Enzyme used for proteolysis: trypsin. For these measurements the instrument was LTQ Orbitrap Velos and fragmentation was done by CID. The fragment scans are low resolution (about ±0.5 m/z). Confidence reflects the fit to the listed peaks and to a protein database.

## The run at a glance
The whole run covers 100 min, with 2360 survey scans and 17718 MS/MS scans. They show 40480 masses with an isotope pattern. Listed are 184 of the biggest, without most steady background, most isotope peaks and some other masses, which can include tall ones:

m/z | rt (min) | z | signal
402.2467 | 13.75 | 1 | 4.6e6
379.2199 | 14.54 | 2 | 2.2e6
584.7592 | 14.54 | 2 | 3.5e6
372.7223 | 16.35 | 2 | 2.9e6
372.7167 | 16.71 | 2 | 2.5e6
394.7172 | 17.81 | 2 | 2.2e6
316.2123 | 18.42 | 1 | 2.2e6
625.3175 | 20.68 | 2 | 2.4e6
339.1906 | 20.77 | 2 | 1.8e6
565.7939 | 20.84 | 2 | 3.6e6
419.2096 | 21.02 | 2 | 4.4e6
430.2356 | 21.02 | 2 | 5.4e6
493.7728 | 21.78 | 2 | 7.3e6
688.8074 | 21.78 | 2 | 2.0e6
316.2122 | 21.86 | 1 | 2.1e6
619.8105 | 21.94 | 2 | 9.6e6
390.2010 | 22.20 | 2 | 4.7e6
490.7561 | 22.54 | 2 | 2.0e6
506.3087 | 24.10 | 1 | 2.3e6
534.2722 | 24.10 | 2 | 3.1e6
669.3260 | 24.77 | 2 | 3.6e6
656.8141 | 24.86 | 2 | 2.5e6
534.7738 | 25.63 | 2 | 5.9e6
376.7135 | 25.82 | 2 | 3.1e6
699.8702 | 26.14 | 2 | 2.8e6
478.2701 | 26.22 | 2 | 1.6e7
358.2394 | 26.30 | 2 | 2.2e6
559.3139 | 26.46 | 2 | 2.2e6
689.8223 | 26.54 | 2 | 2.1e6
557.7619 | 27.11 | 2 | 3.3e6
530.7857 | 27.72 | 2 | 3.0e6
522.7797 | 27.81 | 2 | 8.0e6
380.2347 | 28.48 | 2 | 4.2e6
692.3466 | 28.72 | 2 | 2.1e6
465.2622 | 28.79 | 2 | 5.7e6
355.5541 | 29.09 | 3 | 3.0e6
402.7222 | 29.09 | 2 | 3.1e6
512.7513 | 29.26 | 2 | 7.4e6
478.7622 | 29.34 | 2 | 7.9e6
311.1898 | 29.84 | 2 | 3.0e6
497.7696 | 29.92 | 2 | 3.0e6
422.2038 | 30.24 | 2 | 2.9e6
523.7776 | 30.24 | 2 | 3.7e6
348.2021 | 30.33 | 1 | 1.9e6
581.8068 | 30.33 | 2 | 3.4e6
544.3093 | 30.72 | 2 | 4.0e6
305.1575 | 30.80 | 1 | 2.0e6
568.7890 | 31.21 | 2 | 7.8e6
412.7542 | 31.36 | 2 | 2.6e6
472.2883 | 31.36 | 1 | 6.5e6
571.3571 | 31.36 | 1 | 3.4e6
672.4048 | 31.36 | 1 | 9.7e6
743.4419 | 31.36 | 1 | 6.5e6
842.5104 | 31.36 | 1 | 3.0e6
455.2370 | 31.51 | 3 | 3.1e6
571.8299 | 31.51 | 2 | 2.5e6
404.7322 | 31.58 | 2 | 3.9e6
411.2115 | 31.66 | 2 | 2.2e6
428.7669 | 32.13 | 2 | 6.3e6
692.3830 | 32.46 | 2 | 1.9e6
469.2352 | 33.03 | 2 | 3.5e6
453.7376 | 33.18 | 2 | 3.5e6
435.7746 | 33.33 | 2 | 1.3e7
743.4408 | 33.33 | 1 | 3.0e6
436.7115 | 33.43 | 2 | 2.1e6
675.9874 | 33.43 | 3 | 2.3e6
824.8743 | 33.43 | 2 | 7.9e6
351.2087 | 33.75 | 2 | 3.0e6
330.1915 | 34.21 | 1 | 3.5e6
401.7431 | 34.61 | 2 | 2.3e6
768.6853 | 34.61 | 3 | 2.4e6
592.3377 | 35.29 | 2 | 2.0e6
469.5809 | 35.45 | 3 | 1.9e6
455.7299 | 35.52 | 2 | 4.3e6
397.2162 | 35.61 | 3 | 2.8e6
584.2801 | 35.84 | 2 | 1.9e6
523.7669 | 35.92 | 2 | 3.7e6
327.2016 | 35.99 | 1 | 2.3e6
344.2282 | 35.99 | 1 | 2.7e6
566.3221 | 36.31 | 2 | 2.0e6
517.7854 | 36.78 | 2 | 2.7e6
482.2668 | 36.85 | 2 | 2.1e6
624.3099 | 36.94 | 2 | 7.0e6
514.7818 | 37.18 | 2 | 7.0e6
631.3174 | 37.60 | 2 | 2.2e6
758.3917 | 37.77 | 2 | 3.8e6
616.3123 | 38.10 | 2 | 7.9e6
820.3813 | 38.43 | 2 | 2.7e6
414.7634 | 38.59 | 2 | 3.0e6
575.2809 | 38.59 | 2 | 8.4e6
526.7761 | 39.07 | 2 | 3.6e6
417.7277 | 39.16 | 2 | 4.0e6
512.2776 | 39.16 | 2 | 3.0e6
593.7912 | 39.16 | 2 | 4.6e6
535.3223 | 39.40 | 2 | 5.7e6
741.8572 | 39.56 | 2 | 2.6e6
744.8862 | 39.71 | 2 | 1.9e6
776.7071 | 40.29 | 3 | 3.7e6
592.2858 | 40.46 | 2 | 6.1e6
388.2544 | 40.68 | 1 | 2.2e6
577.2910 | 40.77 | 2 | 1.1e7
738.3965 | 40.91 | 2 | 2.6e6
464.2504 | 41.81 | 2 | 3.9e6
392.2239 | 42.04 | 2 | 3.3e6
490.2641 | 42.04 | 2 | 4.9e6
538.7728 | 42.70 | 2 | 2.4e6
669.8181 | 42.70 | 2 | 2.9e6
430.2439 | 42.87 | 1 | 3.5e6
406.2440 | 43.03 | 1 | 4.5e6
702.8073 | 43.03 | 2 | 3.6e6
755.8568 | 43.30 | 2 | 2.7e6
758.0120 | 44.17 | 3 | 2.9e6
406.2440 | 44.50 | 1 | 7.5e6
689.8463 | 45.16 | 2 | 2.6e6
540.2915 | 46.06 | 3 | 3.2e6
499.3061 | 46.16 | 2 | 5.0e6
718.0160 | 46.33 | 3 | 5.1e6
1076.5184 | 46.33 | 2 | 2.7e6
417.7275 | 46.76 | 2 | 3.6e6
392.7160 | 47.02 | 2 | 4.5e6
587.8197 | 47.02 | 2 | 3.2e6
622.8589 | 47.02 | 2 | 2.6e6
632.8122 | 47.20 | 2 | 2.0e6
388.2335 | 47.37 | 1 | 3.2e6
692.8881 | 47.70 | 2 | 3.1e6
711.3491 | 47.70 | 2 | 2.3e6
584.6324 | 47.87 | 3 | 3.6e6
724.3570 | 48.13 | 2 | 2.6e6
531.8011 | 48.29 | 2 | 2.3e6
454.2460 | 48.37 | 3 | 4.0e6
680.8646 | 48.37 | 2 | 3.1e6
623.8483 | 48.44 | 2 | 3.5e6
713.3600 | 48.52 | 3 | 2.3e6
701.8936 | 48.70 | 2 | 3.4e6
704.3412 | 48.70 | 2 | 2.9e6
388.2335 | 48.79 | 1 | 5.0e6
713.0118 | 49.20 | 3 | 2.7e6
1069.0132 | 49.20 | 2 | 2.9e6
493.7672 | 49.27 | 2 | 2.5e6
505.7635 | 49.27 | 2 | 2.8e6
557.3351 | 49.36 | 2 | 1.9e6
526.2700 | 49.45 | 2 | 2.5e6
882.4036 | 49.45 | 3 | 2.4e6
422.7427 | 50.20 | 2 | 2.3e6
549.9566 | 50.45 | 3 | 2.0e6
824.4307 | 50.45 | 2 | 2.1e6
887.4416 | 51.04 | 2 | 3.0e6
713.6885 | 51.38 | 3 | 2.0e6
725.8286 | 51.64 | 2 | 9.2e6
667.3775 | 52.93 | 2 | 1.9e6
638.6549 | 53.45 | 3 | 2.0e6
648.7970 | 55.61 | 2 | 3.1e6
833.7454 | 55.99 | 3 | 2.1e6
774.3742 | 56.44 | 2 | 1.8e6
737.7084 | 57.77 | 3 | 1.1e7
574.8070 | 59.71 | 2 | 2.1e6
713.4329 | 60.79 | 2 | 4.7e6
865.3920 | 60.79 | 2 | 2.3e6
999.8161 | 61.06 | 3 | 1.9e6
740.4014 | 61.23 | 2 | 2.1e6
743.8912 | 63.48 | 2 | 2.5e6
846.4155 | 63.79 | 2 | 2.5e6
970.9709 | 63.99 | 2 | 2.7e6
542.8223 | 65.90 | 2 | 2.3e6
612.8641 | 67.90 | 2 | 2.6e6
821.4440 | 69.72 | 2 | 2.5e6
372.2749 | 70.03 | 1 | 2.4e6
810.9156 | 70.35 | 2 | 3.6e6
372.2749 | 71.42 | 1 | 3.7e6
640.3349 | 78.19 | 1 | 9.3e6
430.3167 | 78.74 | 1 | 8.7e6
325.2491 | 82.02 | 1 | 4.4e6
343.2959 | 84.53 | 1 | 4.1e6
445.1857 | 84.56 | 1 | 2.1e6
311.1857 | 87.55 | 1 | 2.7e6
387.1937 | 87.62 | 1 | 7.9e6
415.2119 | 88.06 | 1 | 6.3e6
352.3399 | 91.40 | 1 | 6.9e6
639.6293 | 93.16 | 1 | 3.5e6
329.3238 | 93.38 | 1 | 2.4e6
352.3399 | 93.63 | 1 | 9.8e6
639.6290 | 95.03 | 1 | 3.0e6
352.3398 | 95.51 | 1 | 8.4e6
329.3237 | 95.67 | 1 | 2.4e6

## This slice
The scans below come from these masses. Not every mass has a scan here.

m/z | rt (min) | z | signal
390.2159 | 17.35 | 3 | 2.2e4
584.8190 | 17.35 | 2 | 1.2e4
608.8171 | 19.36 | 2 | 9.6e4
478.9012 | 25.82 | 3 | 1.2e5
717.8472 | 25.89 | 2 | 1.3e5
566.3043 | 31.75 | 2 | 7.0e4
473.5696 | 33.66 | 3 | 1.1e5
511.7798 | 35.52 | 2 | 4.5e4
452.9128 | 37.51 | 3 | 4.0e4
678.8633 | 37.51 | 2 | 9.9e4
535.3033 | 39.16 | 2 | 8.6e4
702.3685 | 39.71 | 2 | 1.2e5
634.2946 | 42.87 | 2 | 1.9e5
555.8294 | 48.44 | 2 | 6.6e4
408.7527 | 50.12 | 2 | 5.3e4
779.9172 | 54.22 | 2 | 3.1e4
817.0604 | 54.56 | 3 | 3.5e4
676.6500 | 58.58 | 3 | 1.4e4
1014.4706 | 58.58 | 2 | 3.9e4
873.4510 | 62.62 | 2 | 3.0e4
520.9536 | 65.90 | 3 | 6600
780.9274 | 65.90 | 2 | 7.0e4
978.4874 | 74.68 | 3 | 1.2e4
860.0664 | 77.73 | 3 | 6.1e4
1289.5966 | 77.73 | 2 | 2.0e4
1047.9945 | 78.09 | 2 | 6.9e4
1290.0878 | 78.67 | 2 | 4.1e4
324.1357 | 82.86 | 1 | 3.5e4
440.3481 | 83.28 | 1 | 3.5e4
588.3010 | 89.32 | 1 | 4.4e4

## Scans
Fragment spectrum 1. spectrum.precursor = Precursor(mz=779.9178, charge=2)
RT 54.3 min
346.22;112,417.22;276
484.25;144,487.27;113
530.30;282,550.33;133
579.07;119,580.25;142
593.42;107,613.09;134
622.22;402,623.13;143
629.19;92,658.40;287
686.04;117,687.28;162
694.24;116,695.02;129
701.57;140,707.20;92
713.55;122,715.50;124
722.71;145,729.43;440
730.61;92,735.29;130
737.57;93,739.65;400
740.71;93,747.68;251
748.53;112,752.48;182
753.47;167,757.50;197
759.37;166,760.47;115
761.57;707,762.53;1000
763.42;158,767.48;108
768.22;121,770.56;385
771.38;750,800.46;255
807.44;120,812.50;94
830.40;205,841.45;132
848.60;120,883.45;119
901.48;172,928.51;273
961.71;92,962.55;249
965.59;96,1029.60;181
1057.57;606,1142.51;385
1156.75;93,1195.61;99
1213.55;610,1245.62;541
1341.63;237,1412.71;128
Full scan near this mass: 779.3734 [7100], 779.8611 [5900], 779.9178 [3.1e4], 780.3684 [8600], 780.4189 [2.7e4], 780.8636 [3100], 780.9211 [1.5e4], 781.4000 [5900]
Assigned peaks:
- y_3 +QAK, 346.22
- y_4 +A, 417.22
- y_5 +I, 530.30
- y_6 +Q, 658.40
- y_7 +A, 729.43
- y_8 +A, 800.46
- y_9 +Q, 928.51
- y_10 +E, 1057.57
- y_11 +V, 1156.75
- y_11++, 579.07
- y_13++ +MT, 695.02
- b_7, 759.37
- b_8 +A, 830.40
- b_9 +A, 901.48
- b_10 +Q, 1029.60
- b_11 +I, 1142.51
- b_12 +A, 1213.55
- b_13 +Q, 1341.63
- b_14 +A, 1412.71
- b_5-H2O, 484.25
- b_9-H2O, 883.45
- b_12-H2O, 1195.61
- precursor-H2O++, 771.38
- y_7 isotope, 730.61
Top candidate: GLMTVEQAAQIAQAK
Certainty: 0.99
Other candidates: none

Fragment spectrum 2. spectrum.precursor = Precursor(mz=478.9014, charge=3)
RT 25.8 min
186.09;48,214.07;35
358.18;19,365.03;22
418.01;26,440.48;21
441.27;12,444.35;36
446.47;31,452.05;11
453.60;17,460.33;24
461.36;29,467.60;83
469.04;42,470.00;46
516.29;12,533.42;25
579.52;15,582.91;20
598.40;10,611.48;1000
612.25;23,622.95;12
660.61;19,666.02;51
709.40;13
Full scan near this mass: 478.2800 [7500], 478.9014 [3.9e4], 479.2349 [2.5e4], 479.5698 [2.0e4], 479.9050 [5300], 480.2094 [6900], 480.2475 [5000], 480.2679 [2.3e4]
Assigned peaks:
- y_4, 461.36
- y_9++, 533.42
- y_10++ +V, 582.91
- y_11++ +G, 611.48
- b_2 +NV, 214.07
- y_8-NH3++, 467.60
- a_2, 186.09
Top candidate: NVGVDNIDM[Oxidation]DKAK
Certainty: 0.90
Other candidates: none

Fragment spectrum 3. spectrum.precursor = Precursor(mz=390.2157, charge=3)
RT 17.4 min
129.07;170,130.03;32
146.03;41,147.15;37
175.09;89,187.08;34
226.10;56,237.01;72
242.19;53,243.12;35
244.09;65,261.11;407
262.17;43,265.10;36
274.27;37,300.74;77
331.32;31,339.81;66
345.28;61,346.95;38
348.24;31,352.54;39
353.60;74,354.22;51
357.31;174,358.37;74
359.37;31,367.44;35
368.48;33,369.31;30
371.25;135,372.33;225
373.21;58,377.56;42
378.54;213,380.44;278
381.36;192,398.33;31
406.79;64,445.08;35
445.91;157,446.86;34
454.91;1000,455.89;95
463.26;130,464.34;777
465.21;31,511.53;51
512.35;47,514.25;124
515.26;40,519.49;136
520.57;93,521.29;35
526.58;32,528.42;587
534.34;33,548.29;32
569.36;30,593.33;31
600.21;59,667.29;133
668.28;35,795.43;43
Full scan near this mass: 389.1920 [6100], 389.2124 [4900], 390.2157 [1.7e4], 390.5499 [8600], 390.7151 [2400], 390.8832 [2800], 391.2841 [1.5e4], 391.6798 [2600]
Assigned peaks:
- y_2 +NK, 261.11
- y_4 +SD, 463.26
- y_5 +H, 600.21
- y_5++, 300.74
- y_7++ +VL, 406.79
- y_8++ +D, 464.34
- y_9++ +K, 528.42
- b_2 +IK, 242.19
- b_5 +DVL, 569.36
- b_8++ +HSD, 454.91
- y_1-H2O, 129.07
- y_9-H2O++, 519.49
- b_8-H2O++, 445.91
- y_6++ or b_3, 357.31
Top candidate: IKDVLHSDNK
Certainty: 0.99
Other candidates: none

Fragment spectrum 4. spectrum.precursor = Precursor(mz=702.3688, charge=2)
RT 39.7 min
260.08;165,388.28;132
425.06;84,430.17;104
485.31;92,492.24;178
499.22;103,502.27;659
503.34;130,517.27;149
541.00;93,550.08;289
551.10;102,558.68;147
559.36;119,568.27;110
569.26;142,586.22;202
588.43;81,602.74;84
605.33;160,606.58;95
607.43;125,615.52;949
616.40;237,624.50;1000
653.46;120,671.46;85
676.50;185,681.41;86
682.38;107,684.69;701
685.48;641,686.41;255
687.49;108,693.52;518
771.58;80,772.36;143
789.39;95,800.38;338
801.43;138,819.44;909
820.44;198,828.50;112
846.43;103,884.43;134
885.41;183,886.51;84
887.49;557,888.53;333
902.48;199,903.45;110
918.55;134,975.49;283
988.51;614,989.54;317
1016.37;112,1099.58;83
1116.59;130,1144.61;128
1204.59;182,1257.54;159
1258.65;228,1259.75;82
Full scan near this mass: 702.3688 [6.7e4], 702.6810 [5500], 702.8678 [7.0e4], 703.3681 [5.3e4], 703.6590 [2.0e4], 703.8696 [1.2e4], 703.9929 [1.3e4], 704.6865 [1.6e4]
Assigned peaks:
- y_3 +QLK, 388.28
- y_4 +N, 502.27
- y_6 +AL, 686.41
- y_7 +N, 800.38
- y_8 +S, 887.49
- y_9 +T, 988.51
- y_10 +Q, 1116.59
- y_11++ +M, 624.50
- b_5, 517.27
- b_8 +SNA, 789.39
- b_9 +L, 902.48
- b_10 +N, 1016.37
- b_11 +Q, 1144.61
- b_12 +L, 1257.54
- y_10-NH3, 1099.58
- b_5-H2O, 499.22
- b_6-H2O, 586.22
- b_8-NH3, 772.36
- b_9-H2O, 884.43
- b_9-NH3, 885.41
- a_3 or y_2, 260.08
- y_5 or y_11-H2O++, 615.52
- precursor-H2O++, 693.52
- y_4 isotope, 503.34
- y_6 isotope, 687.49
- y_7 isotope, 801.43
- b_9-NH3 isotope, 886.51
- y_8 isotope, 888.53
- b_9 isotope, 903.45
- y_9 isotope, 989.54
Top candidate: GVMQTSNALNQLK
Certainty: 0.99
Other candidates: none

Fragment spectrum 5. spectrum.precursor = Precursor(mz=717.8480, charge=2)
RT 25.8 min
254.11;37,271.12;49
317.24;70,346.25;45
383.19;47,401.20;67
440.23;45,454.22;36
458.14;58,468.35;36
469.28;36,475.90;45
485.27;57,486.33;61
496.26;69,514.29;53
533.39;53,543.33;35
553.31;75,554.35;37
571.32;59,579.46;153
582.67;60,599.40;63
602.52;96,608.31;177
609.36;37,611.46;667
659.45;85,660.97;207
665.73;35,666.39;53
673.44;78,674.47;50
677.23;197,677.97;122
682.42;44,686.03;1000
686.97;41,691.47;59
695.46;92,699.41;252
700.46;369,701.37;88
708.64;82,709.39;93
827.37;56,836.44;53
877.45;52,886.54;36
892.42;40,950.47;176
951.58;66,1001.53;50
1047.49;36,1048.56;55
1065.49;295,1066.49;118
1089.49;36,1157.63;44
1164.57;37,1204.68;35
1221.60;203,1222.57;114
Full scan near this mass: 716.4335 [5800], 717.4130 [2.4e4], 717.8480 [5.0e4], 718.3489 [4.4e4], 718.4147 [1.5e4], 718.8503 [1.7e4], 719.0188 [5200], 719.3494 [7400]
Assigned peaks:
- y_3 +KAK, 346.25
- y_5 +M[Oxidation]D, 608.31
- y_7 +ID, 836.44
- y_8 +N, 950.47
- y_8++, 475.90
- y_9 +D, 1065.49
- y_9++, 533.39
- y_10 +V, 1164.57
- y_11 +G, 1221.60
- y_11++, 611.46
- y_12++ +V, 660.97
- b_3 +NVG, 271.12
- b_5 +VD, 485.27
- b_6 +N, 599.40
- b_8 +ID, 827.37
- b_10 +M[Oxidation]D, 1089.49
- y_9-H2O, 1047.49
- y_9-NH3, 1048.56
- y_11-H2O++, 602.52
- b_3-NH3, 254.11
- b_5-NH3, 468.35
- b_7-NH3, 695.46
- a_6, 571.32
- precursor-H2O++, 708.64
- y_5 isotope, 609.36
- y_8 isotope, 951.58
- y_9 isotope, 1066.49
- y_11 isotope, 1222.57
Top candidate: NVGVDNIDM[Oxidation]DKAK
Certainty: 0.99
Other candidates: none

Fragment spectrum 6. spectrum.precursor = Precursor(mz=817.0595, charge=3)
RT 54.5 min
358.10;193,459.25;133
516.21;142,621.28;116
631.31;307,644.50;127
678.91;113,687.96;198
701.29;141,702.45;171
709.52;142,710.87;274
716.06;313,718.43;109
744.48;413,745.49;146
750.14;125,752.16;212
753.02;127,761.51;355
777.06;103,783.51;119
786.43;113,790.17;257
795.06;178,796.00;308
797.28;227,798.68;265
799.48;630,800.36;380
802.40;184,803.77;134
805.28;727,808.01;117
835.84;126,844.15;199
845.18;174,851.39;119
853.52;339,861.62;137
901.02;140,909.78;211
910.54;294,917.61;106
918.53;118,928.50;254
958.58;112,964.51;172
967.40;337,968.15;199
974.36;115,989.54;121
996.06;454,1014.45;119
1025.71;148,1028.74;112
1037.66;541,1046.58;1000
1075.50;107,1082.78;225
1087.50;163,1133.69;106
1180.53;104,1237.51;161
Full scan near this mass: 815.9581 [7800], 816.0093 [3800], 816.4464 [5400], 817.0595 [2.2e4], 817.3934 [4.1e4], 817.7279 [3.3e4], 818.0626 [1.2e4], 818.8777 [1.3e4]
Assigned peaks:
- y_3 +PNK, 358.10
- y_4 +T, 459.25
- y_5 +G, 516.21
- y_6 +D, 631.31
- y_7 +L, 744.48
- y_9 +IA, 928.50
- y_10 +M[Oxidation], 1075.50
- y_16++, 844.15
- y_20++, 1082.78
- b_9, 974.36
- b_10 +I, 1087.50
- b_13++ +DAT, 687.96
- b_14++ +M[Oxidation], 761.51
- b_16++ +IA, 853.52
- b_18++ +LD, 967.40
- b_19++ +G, 996.06
- b_20++ +T, 1046.58
- b_18-H2O++, 958.58
- b_20-H2O++, 1037.66
- y_7 isotope, 745.49
Top candidate: GLDPHDQPNIDATM[Oxidation]IALDGTPNK
Certainty: 0.99
Other candidates: none

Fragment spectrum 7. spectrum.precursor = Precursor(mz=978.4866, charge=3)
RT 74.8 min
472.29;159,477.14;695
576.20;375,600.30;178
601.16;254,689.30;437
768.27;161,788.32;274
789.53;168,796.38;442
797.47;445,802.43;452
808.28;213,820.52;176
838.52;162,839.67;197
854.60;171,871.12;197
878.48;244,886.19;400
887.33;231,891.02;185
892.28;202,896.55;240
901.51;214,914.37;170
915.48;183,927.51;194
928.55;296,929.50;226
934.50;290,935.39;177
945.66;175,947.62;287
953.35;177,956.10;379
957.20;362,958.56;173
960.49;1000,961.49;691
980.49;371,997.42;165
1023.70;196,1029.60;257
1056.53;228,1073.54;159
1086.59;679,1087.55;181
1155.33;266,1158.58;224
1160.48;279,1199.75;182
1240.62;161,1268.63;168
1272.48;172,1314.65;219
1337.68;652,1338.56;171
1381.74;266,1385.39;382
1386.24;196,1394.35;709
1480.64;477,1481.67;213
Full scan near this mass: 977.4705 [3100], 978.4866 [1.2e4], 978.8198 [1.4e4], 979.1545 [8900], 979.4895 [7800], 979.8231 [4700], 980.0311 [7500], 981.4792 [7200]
Assigned peaks: no assignments
Top candidate: unknown

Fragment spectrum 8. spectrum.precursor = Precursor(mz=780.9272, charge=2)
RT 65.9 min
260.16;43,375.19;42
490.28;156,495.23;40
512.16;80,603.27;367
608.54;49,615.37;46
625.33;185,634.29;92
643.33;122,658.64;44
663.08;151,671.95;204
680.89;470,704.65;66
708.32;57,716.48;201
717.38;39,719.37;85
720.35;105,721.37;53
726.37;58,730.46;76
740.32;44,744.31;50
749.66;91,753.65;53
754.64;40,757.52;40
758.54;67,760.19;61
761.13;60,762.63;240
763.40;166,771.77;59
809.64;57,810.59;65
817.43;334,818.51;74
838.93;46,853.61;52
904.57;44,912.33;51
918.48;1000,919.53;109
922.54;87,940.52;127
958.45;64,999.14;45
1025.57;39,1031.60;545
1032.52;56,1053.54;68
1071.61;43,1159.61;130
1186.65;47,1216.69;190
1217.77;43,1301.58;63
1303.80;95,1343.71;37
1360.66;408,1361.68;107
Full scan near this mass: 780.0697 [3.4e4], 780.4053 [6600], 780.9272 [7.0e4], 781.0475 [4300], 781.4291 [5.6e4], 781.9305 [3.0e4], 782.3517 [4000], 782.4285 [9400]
Assigned peaks:
- y_2 +IK, 260.16
- y_3 +D, 375.19
- y_4 +D, 490.28
- y_5 +L, 603.27
- y_6 +I, 716.48
- y_7 +T, 817.43
- y_8 +T, 918.48
- y_9 +I, 1031.60
- y_10 +Q, 1159.61
- y_11 +G, 1216.69
- y_12 +S, 1303.80
- y_13 +G, 1360.66
- y_13++, 680.89
- y_14++ +V, 730.46
- b_7, 643.33
- b_8 +T, 744.31
- b_10 +TI, 958.45
- b_11 +L, 1071.61
- b_12 +D, 1186.65
- b_13 +D, 1301.58
- y_13-NH3, 1343.71
- y_13-H2O++, 671.95
- b_6-H2O, 512.16
- b_7-H2O, 625.33
- b_8-H2O, 726.37
- b_10-H2O, 940.52
- b_11-H2O, 1053.54
- a_7, 615.37
- y_6 isotope, 717.38
- y_7 isotope, 818.51
- y_8 isotope, 919.53
- y_9 isotope, 1032.52
- y_11 isotope, 1217.77
- y_13 isotope, 1361.68
Top candidate: TVGSGQITTILDDIK
Certainty: 0.99
Other candidates: none

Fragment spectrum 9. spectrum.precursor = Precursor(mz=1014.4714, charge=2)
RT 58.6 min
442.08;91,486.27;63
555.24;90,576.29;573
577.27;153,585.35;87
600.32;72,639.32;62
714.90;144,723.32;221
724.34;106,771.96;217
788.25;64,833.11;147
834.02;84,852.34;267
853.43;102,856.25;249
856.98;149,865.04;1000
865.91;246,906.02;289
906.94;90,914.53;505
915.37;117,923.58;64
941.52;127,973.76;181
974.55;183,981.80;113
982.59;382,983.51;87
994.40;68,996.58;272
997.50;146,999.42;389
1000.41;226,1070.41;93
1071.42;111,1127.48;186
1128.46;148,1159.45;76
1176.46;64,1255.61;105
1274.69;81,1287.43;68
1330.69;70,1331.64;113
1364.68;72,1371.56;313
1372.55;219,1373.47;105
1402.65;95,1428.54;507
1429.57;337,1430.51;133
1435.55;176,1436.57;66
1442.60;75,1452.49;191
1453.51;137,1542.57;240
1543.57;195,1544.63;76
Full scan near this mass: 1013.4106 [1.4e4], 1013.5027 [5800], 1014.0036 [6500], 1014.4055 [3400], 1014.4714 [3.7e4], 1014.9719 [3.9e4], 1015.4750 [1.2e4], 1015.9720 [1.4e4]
Assigned peaks:
- y_5, 576.29
- y_6 +M[Oxidation], 723.32
- y_7 +E, 852.34
- y_8 +F, 999.42
- y_9 +A, 1070.41
- y_10 +G, 1127.48
- y_12 +PM[Oxidation], 1371.56
- y_13 +G, 1428.54
- y_13++, 714.90
- y_14 +N, 1542.57
- y_14++, 771.96
- y_15++ +W, 865.04
- y_16++ +V, 914.53
- b_4, 486.27
- b_5 +N, 600.32
- b_11, 1176.46
- b_13 +EM[Oxidation], 1452.49
- b_6-H2O, 639.32
- b_11-NH3, 1159.45
- b_12-H2O, 1287.43
- b_13-NH3, 1435.55
- y_5 isotope, 577.27
- y_6 isotope, 724.34
- y_7 isotope, 853.43
- y_8 isotope, 1000.41
- y_10 isotope, 1128.46
- y_12 isotope, 1372.55
- y_13 isotope, 1429.57
- b_13-NH3 isotope, 1436.57
- b_13 isotope, 1453.51
- y_14 isotope, 1543.57
Top candidate: TVVWNGPM[Oxidation]GAFEM[Oxidation]PNFAK
Certainty: 0.99
Other candidates: none

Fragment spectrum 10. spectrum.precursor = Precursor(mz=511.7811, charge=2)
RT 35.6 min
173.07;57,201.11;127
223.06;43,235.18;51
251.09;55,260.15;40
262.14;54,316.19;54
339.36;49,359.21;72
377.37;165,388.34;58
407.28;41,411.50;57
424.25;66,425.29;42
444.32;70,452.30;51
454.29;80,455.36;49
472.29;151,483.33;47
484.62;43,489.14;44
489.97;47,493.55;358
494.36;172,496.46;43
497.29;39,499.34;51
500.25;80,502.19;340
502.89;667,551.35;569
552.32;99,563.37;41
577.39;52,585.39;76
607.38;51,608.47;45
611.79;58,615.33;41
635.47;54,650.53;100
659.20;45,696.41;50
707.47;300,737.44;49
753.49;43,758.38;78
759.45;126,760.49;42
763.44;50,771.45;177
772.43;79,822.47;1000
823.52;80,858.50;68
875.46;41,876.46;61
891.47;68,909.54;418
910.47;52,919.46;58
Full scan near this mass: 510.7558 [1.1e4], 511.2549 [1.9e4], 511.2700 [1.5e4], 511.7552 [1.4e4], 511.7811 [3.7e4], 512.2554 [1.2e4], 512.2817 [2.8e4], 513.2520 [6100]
Assigned peaks:
- y_2 +LK, 260.15
- y_3 +Q, 388.34
- y_4 +Y, 551.35
- y_5 +V, 650.53
- y_6 +G, 707.47
- y_7 +D, 822.47
- y_8 +S, 909.54
- b_2 +IS, 201.11
- b_3 +D, 316.19
- b_5 +GV, 472.29
- b_6 +Y, 635.47
- b_7 +Q, 763.44
- b_8 +L, 876.46
- y_8-H2O, 891.47
- b_5-H2O, 454.29
- b_8-H2O, 858.50
- a_5, 444.32
- a_6, 607.38
- precursor-H2O++, 502.89
- y_4 isotope, 552.32
- y_7 isotope, 823.52
- y_8 isotope, 910.47
Top candidate: ISDGVYQLK
Certainty: 0.99
Other candidates: none

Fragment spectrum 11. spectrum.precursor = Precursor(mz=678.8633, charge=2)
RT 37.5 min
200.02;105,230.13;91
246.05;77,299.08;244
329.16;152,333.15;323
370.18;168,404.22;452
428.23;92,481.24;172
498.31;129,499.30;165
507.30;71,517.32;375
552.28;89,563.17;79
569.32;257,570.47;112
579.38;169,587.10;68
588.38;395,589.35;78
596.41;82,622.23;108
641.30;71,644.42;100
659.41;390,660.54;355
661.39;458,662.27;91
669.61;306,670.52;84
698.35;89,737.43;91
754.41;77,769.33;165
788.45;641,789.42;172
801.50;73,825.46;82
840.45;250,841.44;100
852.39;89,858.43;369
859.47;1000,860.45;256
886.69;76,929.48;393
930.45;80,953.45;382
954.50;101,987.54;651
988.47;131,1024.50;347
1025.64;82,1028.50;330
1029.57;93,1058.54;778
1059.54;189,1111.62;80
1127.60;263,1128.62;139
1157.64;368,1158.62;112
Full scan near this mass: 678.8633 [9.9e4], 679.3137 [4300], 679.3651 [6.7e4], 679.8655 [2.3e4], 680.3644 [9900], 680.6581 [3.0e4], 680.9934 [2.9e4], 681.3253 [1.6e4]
Assigned peaks:
- y_2 +AR, 246.05
- y_3 +S, 333.15
- y_4 +A, 404.22
- y_5 +L, 517.32
- y_6 +A, 588.38
- y_7 +A, 659.41
- y_8 +E, 788.45
- y_9 +A, 859.47
- y_10 +Q, 987.54
- y_11 +A, 1058.54
- y_12 +V, 1157.64
- y_12++, 579.38
- b_2 +AQ, 200.02
- b_3 +V, 299.08
- b_4 +A, 370.18
- b_5 +Q, 498.31
- b_6 +A, 569.32
- b_7 +E, 698.35
- b_8 +A, 769.33
- b_9 +A, 840.45
- b_10 +L, 953.45
- b_11 +A, 1024.50
- b_12 +S, 1111.62
- y_5-H2O, 499.30
- y_7-H2O, 641.30
- b_5-NH3, 481.24
- b_6-NH3, 552.28
- precursor-H2O++, 669.61
- b_6 isotope, 570.47
- y_6 isotope, 589.35
- y_8 isotope, 789.42
- y_9 isotope, 860.45
- b_10 isotope, 954.50
- y_10 isotope, 988.47
- b_11 isotope, 1025.64
- y_11 isotope, 1059.54
- y_12 isotope, 1158.62
Top candidate: AQVAQAEAALASAR
Certainty: 0.99
Other candidates: none

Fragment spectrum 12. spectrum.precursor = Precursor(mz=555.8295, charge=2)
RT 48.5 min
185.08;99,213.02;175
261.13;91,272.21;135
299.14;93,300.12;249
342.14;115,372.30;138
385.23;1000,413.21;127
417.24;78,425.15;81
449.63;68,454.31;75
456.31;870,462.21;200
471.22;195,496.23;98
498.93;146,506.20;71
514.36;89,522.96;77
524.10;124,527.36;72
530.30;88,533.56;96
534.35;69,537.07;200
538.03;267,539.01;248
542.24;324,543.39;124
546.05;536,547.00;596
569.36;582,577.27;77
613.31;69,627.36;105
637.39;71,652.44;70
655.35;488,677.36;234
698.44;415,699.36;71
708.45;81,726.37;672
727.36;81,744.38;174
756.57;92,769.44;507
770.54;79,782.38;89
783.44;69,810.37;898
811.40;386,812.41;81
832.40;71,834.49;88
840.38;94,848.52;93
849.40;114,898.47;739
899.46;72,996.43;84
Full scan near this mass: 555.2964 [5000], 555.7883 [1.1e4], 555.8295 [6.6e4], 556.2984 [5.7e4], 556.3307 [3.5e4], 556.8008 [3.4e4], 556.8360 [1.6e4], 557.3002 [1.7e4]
Assigned peaks:
- y_3 +PIR, 385.23
- y_4 +A, 456.31
- y_5 +L, 569.36
- y_6 +E, 698.44
- y_7 +A, 769.44
- y_8 +E, 898.47
- y_9++ +L, 506.20
- b_2 +VL, 213.02
- b_3 +E, 342.14
- b_4 +A, 413.21
- b_5 +E, 542.24
- b_6 +L, 655.35
- b_7 +A, 726.37
- b_6-H2O, 637.39
- b_7-H2O, 708.45
- a_2, 185.08
- a_6, 627.36
- precursor-H2O++, 547.00
- b_5 isotope, 543.39
- y_6 isotope, 699.36
- b_7 isotope, 727.36
- y_7 isotope, 770.54
- y_8 isotope, 899.46
Top candidate: VLEAELAPIR
Certainty: 0.99
Other candidates: none

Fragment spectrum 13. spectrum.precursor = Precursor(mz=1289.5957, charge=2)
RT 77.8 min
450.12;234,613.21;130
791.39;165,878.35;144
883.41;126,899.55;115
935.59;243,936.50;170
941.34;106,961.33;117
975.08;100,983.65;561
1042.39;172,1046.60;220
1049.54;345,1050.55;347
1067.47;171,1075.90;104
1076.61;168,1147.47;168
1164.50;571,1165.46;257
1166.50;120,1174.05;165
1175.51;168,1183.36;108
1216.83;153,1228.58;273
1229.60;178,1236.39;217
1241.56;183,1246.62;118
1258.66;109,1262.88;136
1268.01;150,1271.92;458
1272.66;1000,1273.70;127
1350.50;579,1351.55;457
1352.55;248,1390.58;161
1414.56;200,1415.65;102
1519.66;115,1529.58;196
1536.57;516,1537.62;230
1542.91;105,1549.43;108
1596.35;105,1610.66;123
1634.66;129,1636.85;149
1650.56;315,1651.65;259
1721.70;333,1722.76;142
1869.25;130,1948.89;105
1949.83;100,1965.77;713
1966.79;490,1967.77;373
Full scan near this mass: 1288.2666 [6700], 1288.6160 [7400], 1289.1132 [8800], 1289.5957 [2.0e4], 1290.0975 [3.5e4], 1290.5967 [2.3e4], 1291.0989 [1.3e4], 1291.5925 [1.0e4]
Assigned peaks:
- y_4, 450.12
- y_7 +NQV, 791.39
- y_8 +S, 878.35
- y_10 +NG, 1049.54
- y_11 +D, 1164.50
- y_12 +W, 1350.50
- y_13 +W, 1536.57
- y_14 +N, 1650.56
- y_15 +A, 1721.70
- y_17 +PF, 1965.77
- y_17++, 983.65
- y_19++ +GQ, 1075.90
- b_6, 613.21
- b_10, 1042.39
- b_11 +W, 1228.58
- b_12 +W, 1414.56
- b_13 +D, 1529.58
- y_11-NH3, 1147.47
- y_13-NH3, 1519.66
- y_11 isotope, 1165.46
- b_11 isotope, 1229.60
- y_12 isotope, 1351.55
- b_12 isotope, 1415.65
- y_13 isotope, 1537.62
- y_14 isotope, 1651.65
- y_15 isotope, 1722.76
- y_17 isotope, 1966.79
Top candidate: NVVDGQPFANWWDNGSNQVAFGR
Certainty: 0.99
Other candidates: none

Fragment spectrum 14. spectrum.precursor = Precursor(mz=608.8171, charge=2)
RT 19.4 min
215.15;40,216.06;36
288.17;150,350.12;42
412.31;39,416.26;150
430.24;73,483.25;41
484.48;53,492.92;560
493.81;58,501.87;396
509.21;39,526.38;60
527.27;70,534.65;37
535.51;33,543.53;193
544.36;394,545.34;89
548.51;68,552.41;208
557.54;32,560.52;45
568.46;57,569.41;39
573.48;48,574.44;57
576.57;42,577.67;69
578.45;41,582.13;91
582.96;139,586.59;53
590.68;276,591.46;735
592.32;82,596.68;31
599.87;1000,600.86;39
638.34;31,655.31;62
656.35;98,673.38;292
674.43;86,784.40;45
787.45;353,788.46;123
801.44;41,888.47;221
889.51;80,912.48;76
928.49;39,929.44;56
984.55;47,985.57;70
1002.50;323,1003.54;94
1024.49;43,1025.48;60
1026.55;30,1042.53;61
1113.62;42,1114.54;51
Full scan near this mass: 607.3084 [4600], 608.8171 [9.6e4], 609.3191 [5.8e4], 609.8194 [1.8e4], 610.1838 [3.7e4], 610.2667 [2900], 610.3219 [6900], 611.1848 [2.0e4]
Assigned peaks:
- y_2 +LR, 288.17
- y_3 +Q, 416.26
- y_4 +Q, 544.36
- y_5 +E, 673.38
- y_6 +N, 787.45
- y_7 +T, 888.47
- y_8 +N, 1002.50
- y_8++, 501.87
- y_9++ +T, 552.41
- b_2 +LT, 215.15
- b_4 +NT, 430.24
- b_7 +NEQ, 801.44
- b_8 +Q, 929.44
- b_9 +L, 1042.53
- y_8-H2O, 984.55
- y_8-NH3, 985.57
- y_8-H2O++, 492.92
- y_9-H2O++, 543.53
- b_4-H2O, 412.31
- b_7-NH3, 784.40
- b_8-NH3, 912.48
- b_9-H2O, 1024.49
- b_9-NH3, 1025.48
- y_5-NH3 or b_6-NH3, 656.35
- precursor-H2O++, 599.87
- y_4 isotope, 545.34
- y_5 isotope, 674.43
- y_6 isotope, 788.46
- y_7 isotope, 889.51
- y_8 isotope, 1003.54
- b_9-NH3 isotope, 1026.55
Top candidate: LTNTNEQQLR
Certainty: 0.99
Other candidates: none

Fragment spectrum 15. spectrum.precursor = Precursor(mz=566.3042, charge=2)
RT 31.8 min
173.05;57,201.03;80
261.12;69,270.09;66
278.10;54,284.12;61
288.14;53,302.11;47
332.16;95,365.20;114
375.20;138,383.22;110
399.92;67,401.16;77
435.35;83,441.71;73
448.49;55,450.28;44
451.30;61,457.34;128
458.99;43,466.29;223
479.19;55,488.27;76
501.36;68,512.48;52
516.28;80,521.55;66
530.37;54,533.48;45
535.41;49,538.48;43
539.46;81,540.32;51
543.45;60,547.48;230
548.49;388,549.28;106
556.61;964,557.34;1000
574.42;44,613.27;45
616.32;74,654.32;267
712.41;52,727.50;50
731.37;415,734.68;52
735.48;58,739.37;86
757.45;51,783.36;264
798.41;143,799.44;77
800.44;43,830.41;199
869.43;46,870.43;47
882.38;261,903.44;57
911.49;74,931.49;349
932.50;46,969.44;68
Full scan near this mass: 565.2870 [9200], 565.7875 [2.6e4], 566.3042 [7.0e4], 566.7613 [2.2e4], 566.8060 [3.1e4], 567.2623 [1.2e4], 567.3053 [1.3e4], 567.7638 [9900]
Assigned peaks:
- y_2 +NK, 261.12
- y_3 +N, 375.20
- y_4 +I, 488.27
- y_6 +DQ, 731.37
- y_7 +V, 830.41
- y_8 +T, 931.49
- y_8++, 466.29
- b_2 +SL, 201.03
- b_3 +T, 302.11
- b_4 +V, 401.16
- b_5 +D, 516.28
- b_7 +QI, 757.45
- y_8-H2O++, 457.34
- b_3-H2O, 284.12
- b_4-H2O, 383.22
- b_7-H2O, 739.37
- a_2, 173.05
- precursor-H2O++, 557.34
- y_8 isotope, 932.50
Top candidate: SLTVDQINNK
Certainty: 0.99
Other candidates: none

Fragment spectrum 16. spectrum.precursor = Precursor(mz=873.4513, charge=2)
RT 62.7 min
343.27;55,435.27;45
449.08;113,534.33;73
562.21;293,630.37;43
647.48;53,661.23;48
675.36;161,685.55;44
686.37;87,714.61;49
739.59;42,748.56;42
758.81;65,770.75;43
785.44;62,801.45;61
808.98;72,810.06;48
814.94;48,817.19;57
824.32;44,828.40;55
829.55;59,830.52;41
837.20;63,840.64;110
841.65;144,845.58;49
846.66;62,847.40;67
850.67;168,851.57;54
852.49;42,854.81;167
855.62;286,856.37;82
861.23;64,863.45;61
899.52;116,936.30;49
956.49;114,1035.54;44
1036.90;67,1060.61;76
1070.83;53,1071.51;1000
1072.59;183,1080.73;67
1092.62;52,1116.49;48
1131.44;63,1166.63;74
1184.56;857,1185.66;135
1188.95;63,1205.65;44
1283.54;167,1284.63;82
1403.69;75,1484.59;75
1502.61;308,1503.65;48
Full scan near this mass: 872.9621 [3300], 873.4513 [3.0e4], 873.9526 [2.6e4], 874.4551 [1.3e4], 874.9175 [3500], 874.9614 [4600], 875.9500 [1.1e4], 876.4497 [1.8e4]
Assigned peaks:
- y_3 +VPK, 343.27
- y_6 +EDV, 686.37
- y_7 +V, 785.44
- y_8 +N, 899.52
- y_9 +G, 956.49
- y_10 +N[Deamidated], 1071.51
- y_11 +I, 1184.56
- y_12 +V, 1283.54
- b_5, 562.21
- b_6 +I, 675.36
- b_8 +N[Deamidated]G, 847.40
- b_10 +NV, 1060.61
- b_13 +EDV, 1403.69
- b_14 +V, 1502.61
- y_11-H2O, 1166.63
- a_4, 435.27
- a_5, 534.33
- a_6, 647.48
- y_10 isotope, 1072.59
- y_11 isotope, 1185.66
- y_12 isotope, 1284.63
- b_14 isotope, 1503.65
Top candidate: IADYVIN[Deamidated]GNVEDVVPK
Certainty: 0.98
Other candidates: none

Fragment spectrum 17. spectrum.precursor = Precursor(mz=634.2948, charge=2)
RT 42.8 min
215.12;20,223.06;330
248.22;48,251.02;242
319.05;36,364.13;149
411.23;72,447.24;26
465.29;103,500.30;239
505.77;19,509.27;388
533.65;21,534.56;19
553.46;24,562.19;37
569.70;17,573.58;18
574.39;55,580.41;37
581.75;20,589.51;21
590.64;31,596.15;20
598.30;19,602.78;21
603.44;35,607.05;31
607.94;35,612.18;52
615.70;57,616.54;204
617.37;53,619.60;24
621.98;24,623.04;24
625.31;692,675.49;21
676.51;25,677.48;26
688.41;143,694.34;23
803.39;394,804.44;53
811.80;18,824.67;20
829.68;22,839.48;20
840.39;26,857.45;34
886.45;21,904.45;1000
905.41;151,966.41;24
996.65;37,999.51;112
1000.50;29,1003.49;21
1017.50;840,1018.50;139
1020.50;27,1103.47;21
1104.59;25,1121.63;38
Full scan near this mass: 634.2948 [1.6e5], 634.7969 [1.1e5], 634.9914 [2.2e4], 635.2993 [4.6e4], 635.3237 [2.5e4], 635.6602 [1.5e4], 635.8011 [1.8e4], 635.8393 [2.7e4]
Assigned peaks:
- y_2 +TK, 248.22
- y_3 +Y, 411.23
- y_4 +Y, 574.39
- y_5 +N, 688.41
- y_6 +N[Deamidated], 803.39
- y_7 +T, 904.45
- y_8 +L, 1017.50
- y_8++, 509.27
- b_2 +SY, 251.02
- b_3 +L, 364.13
- b_4 +T, 465.29
- b_5 +N[Deamidated], 580.41
- b_6 +N, 694.34
- b_7 +Y, 857.45
- b_8 +Y, 1020.50
- b_9 +T, 1121.63
- y_7-H2O, 886.45
- y_8-H2O, 999.51
- y_8-H2O++, 500.30
- b_4-H2O, 447.24
- b_7-H2O, 839.48
- b_7-NH3, 840.39
- b_8-NH3, 1003.49
- b_9-H2O, 1103.47
- b_9-NH3, 1104.59
- a_2, 223.06
- precursor-H2O++, 625.31
- y_6 isotope, 804.44
- y_7 isotope, 905.41
- y_8 isotope, 1018.50
Top candidate: SYLTN[Deamidated]NYYTK
Certainty: 0.99
Other candidates: none

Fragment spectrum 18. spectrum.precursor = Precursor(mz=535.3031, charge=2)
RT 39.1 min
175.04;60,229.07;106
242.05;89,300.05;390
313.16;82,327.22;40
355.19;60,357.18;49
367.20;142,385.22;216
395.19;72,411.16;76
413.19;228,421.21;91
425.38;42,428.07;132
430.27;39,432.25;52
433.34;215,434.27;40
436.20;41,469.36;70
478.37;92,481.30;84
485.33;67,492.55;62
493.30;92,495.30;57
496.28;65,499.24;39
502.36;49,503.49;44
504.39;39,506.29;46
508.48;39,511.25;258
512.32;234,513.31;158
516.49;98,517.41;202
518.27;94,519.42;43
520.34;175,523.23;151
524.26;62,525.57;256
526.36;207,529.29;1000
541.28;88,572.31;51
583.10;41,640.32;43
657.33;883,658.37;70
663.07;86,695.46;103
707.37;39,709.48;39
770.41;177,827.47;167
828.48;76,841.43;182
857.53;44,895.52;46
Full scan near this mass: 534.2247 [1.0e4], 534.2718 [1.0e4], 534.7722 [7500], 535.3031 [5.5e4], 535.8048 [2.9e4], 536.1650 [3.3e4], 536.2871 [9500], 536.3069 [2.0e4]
Assigned peaks:
- y_1 +R, 175.04
- y_4 +SGI, 432.25
- y_5 +P, 529.29
- y_6 +Q, 657.33
- y_7 +L, 770.41
- y_8 +A, 841.43
- y_8++, 421.21
- b_2 +LD, 229.07
- b_3 +A, 300.05
- b_4 +L, 413.19
- b_5 +Q, 541.28
- b_9, 895.52
- y_3-H2O, 327.22
- y_5-H2O, 511.25
- y_6-NH3, 640.32
- b_4-H2O, 395.19
- b_5-H2O, 523.23
- b_7-H2O, 707.37
- a_4, 385.22
- y_6 isotope, 658.37
Top candidate: LDALQPSGIR
Certainty: 0.99
Other candidates: none

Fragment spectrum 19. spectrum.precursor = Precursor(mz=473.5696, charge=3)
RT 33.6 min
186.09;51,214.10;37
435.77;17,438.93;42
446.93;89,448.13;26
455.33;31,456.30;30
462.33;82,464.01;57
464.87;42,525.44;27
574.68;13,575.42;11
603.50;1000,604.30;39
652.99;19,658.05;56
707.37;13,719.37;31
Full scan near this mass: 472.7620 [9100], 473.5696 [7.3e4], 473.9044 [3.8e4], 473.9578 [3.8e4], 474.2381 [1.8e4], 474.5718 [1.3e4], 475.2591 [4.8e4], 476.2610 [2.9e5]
Against scan 2, the neutral mass is about 16.00 Da lighter. The peaks in common include scan 2's b_2. Moved by the same mass, divided by the ion's charge: that scan's y_9++ to 525.44, y_11++ to 603.50.
Assigned peaks:
- y_6, 707.37
- y_9++ +DNI, 525.44
- y_11++ +GV, 603.50
- b_2 +NV, 214.10
- a_2, 186.09
Top candidate: NVGVDNIDMDKAK
Certainty: 0.90
Other candidates: none

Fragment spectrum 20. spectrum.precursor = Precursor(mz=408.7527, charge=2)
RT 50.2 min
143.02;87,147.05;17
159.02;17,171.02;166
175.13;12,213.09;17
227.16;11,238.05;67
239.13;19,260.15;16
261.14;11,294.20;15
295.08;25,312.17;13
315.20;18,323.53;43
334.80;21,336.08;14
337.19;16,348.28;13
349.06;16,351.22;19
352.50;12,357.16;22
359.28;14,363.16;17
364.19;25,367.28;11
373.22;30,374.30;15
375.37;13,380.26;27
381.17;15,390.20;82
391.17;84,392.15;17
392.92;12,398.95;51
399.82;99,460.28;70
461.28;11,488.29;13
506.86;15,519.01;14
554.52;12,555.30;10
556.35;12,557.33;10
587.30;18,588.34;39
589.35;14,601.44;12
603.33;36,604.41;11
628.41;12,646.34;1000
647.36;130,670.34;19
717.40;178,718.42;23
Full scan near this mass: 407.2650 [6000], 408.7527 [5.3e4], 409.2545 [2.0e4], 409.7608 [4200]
Assigned peaks:
- y_3 +LLK, 373.22
- y_4 +S, 460.28
- y_5 +W, 646.34
- y_6 +A, 717.40
- b_2 +VA, 171.02
- b_3 +W, 357.16
- a_2, 143.02
- precursor-H2O++, 399.82
- y_4 isotope, 461.28
- y_5 isotope, 647.36
- y_6 isotope, 718.42
Top candidate: VAWSLLK
Certainty: 0.95
Other candidates: none

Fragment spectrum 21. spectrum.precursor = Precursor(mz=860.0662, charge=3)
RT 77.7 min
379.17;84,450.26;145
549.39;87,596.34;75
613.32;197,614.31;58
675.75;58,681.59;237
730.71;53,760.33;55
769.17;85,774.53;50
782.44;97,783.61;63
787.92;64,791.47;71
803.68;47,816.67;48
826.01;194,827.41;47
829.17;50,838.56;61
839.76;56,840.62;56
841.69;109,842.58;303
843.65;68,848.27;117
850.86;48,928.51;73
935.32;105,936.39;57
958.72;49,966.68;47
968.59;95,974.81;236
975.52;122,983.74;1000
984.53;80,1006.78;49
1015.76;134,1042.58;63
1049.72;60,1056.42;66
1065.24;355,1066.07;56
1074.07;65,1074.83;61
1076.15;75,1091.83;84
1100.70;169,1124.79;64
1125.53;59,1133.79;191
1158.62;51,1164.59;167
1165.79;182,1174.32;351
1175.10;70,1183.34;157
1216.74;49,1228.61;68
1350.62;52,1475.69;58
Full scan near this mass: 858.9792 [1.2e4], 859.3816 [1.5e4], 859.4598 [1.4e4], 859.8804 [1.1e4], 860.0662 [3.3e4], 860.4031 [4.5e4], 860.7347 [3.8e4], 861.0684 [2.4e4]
The same neutral mass as scan 13, at another charge and at about the same time. Shared peaks include scan 13's b_10, b_11, y_4, y_7, y_11, y_12, y_17++ and y_19++.
Assigned peaks:
- y_3 +FGR, 379.17
- y_4 +A, 450.26
- y_5 +V, 549.39
- y_7 +NQ, 791.47
- y_11, 1164.59
- y_12 +W, 1350.62
- y_12++, 675.75
- y_13++ +W, 769.17
- y_14++ +N, 826.01
- y_17++ +PFA, 983.74
- y_19++ +GQ, 1076.15
- y_20++ +D, 1133.79
- y_21++ +V, 1183.34
- b_6, 613.32
- b_9 +PFA, 928.51
- b_10 +N, 1042.58
- b_11 +W, 1228.61
- b_15++, 850.86
- b_18++ +SNQ, 1015.76
- b_19++ +V, 1065.24
- b_20++ +A, 1100.70
- b_21++ +F, 1174.32
- b_6-NH3, 596.34
- y_16++ or y_9, 935.32
- b_6 isotope, 614.31
Top candidate: NVVDGQPFANWWDNGSNQVAFGR
Certainty: 0.99
Other candidates: none

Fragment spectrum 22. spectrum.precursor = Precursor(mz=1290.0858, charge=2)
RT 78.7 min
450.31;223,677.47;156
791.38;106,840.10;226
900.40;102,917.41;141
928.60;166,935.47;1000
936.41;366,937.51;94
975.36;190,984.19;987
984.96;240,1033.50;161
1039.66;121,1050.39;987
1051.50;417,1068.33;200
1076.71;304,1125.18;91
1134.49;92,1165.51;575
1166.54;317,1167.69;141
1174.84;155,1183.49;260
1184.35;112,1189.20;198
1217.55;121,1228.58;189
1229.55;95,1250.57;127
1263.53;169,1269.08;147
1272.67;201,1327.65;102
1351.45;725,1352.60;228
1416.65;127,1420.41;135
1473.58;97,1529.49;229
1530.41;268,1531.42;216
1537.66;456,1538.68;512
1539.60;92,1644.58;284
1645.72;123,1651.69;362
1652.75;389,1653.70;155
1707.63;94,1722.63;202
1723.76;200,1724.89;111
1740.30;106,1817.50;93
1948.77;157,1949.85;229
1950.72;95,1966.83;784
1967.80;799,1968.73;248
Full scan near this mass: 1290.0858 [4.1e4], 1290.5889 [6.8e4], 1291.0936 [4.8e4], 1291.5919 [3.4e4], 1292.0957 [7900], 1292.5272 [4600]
Against scan 13, this peptide measures about 0.98 Da heavier. Shared peaks include that scan's b_11, b_13, y_4 and y_7.
Assigned peaks:
- y_4, 450.31
- y_6 +QV, 677.47
- y_7 +N, 791.38
- y_9 +GS, 935.47
- y_10 +N[Deamidated], 1050.39
- y_11 +D, 1165.51
- y_12 +W, 1351.45
- y_13 +W, 1537.66
- y_14 +N, 1651.69
- y_15 +A, 1722.63
- y_17 +PF, 1966.83
- y_17++, 984.19
- y_19++ +GQ, 1076.71
- y_21++ +VD, 1183.49
- b_9, 928.60
- b_11 +NW, 1228.58
- b_13 +WD, 1529.49
- b_14 +N[Deamidated], 1644.58
- y_9-H2O, 917.41
- y_10-NH3, 1033.50
- y_17-H2O, 1948.77
- y_17-NH3, 1949.85
- y_20-H2O++, 1125.18
- a_9, 900.40
- y_9 isotope, 936.41
- y_10 isotope, 1051.50
- y_11 isotope, 1166.54
- b_11 isotope, 1229.55
- y_12 isotope, 1352.60
- b_13 isotope, 1530.41
- y_13 isotope, 1538.68
- b_14 isotope, 1645.72
- y_14 isotope, 1652.75
- y_15 isotope, 1723.76
- y_17-NH3 isotope, 1950.72
- y_17 isotope, 1967.80
Top candidate: NVVDGQPFANWWDN[Deamidated]GSNQVAFGR
Certainty: 0.98
Other candidates: none

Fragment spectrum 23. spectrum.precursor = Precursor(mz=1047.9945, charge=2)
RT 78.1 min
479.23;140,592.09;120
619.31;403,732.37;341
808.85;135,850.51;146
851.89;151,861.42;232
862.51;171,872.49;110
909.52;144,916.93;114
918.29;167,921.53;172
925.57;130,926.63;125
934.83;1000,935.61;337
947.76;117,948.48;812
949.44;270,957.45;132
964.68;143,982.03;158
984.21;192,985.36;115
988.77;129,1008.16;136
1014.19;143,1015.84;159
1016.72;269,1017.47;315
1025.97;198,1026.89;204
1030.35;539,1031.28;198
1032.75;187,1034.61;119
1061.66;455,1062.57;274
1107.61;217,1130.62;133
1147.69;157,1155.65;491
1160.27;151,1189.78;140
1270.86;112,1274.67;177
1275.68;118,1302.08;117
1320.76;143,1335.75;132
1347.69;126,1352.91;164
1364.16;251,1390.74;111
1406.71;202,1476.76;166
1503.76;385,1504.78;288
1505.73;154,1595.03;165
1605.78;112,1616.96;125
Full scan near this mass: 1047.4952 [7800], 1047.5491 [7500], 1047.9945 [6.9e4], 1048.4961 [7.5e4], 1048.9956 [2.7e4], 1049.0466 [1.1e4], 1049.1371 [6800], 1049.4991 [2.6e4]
Assigned peaks:
- y_5, 619.31
- y_6 +I, 732.37
- y_7 +E, 861.42
- y_8 +S, 948.48
- y_9 +L, 1061.66
- y_11 +NV, 1274.67
- y_13 +ND, 1503.76
- y_14 +I, 1616.96
- b_4, 479.23
- b_13, 1476.76
- b_14 +E, 1605.78
- b_8-NH3, 918.29
- b_9-NH3, 1017.47
- y_8 isotope, 949.44
- y_9 isotope, 1062.57
- y_11 isotope, 1275.68
- y_13 isotope, 1504.78
Top candidate: DYAEINDNVLSEIETDVR
Certainty: 0.99
Other candidates: none

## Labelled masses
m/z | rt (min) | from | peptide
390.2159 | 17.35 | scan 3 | IKDVLHSDNK
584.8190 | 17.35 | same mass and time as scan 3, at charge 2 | IKDVLHSDNK
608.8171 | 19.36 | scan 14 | LTNTNEQQLR
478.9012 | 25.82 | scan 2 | NVGVDNIDM[Oxidation]DKAK
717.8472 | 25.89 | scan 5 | NVGVDNIDM[Oxidation]DKAK
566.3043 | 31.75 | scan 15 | SLTVDQINNK
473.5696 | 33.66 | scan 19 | NVGVDNIDMDKAK
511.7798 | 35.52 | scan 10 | ISDGVYQLK
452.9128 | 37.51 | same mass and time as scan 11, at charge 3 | AQVAQAEAALASAR
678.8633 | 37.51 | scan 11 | AQVAQAEAALASAR
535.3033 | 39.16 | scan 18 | LDALQPSGIR
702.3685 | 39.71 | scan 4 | GVMQTSNALNQLK
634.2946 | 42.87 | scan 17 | SYLTN[Deamidated]NYYTK
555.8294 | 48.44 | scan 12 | VLEAELAPIR
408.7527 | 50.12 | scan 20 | VAWSLLK
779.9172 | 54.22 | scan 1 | GLMTVEQAAQIAQAK
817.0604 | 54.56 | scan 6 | GLDPHDQPNIDATM[Oxidation]IALDGTPNK
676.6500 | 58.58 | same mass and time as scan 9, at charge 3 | TVVWNGPM[Oxidation]GAFEM[Oxidation]PNFAK
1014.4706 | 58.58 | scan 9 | TVVWNGPM[Oxidation]GAFEM[Oxidation]PNFAK
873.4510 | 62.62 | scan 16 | IADYVIN[Deamidated]GNVEDVVPK
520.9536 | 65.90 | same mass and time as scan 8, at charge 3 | TVGSGQITTILDDIK
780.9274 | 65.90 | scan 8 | TVGSGQITTILDDIK
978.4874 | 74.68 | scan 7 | unknown
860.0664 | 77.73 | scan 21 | NVVDGQPFANWWDNGSNQVAFGR
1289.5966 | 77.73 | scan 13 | NVVDGQPFANWWDNGSNQVAFGR
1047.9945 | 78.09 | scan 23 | DYAEINDNVLSEIETDVR
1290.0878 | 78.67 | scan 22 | NVVDGQPFANWWDN[Deamidated]GSNQVAFGR
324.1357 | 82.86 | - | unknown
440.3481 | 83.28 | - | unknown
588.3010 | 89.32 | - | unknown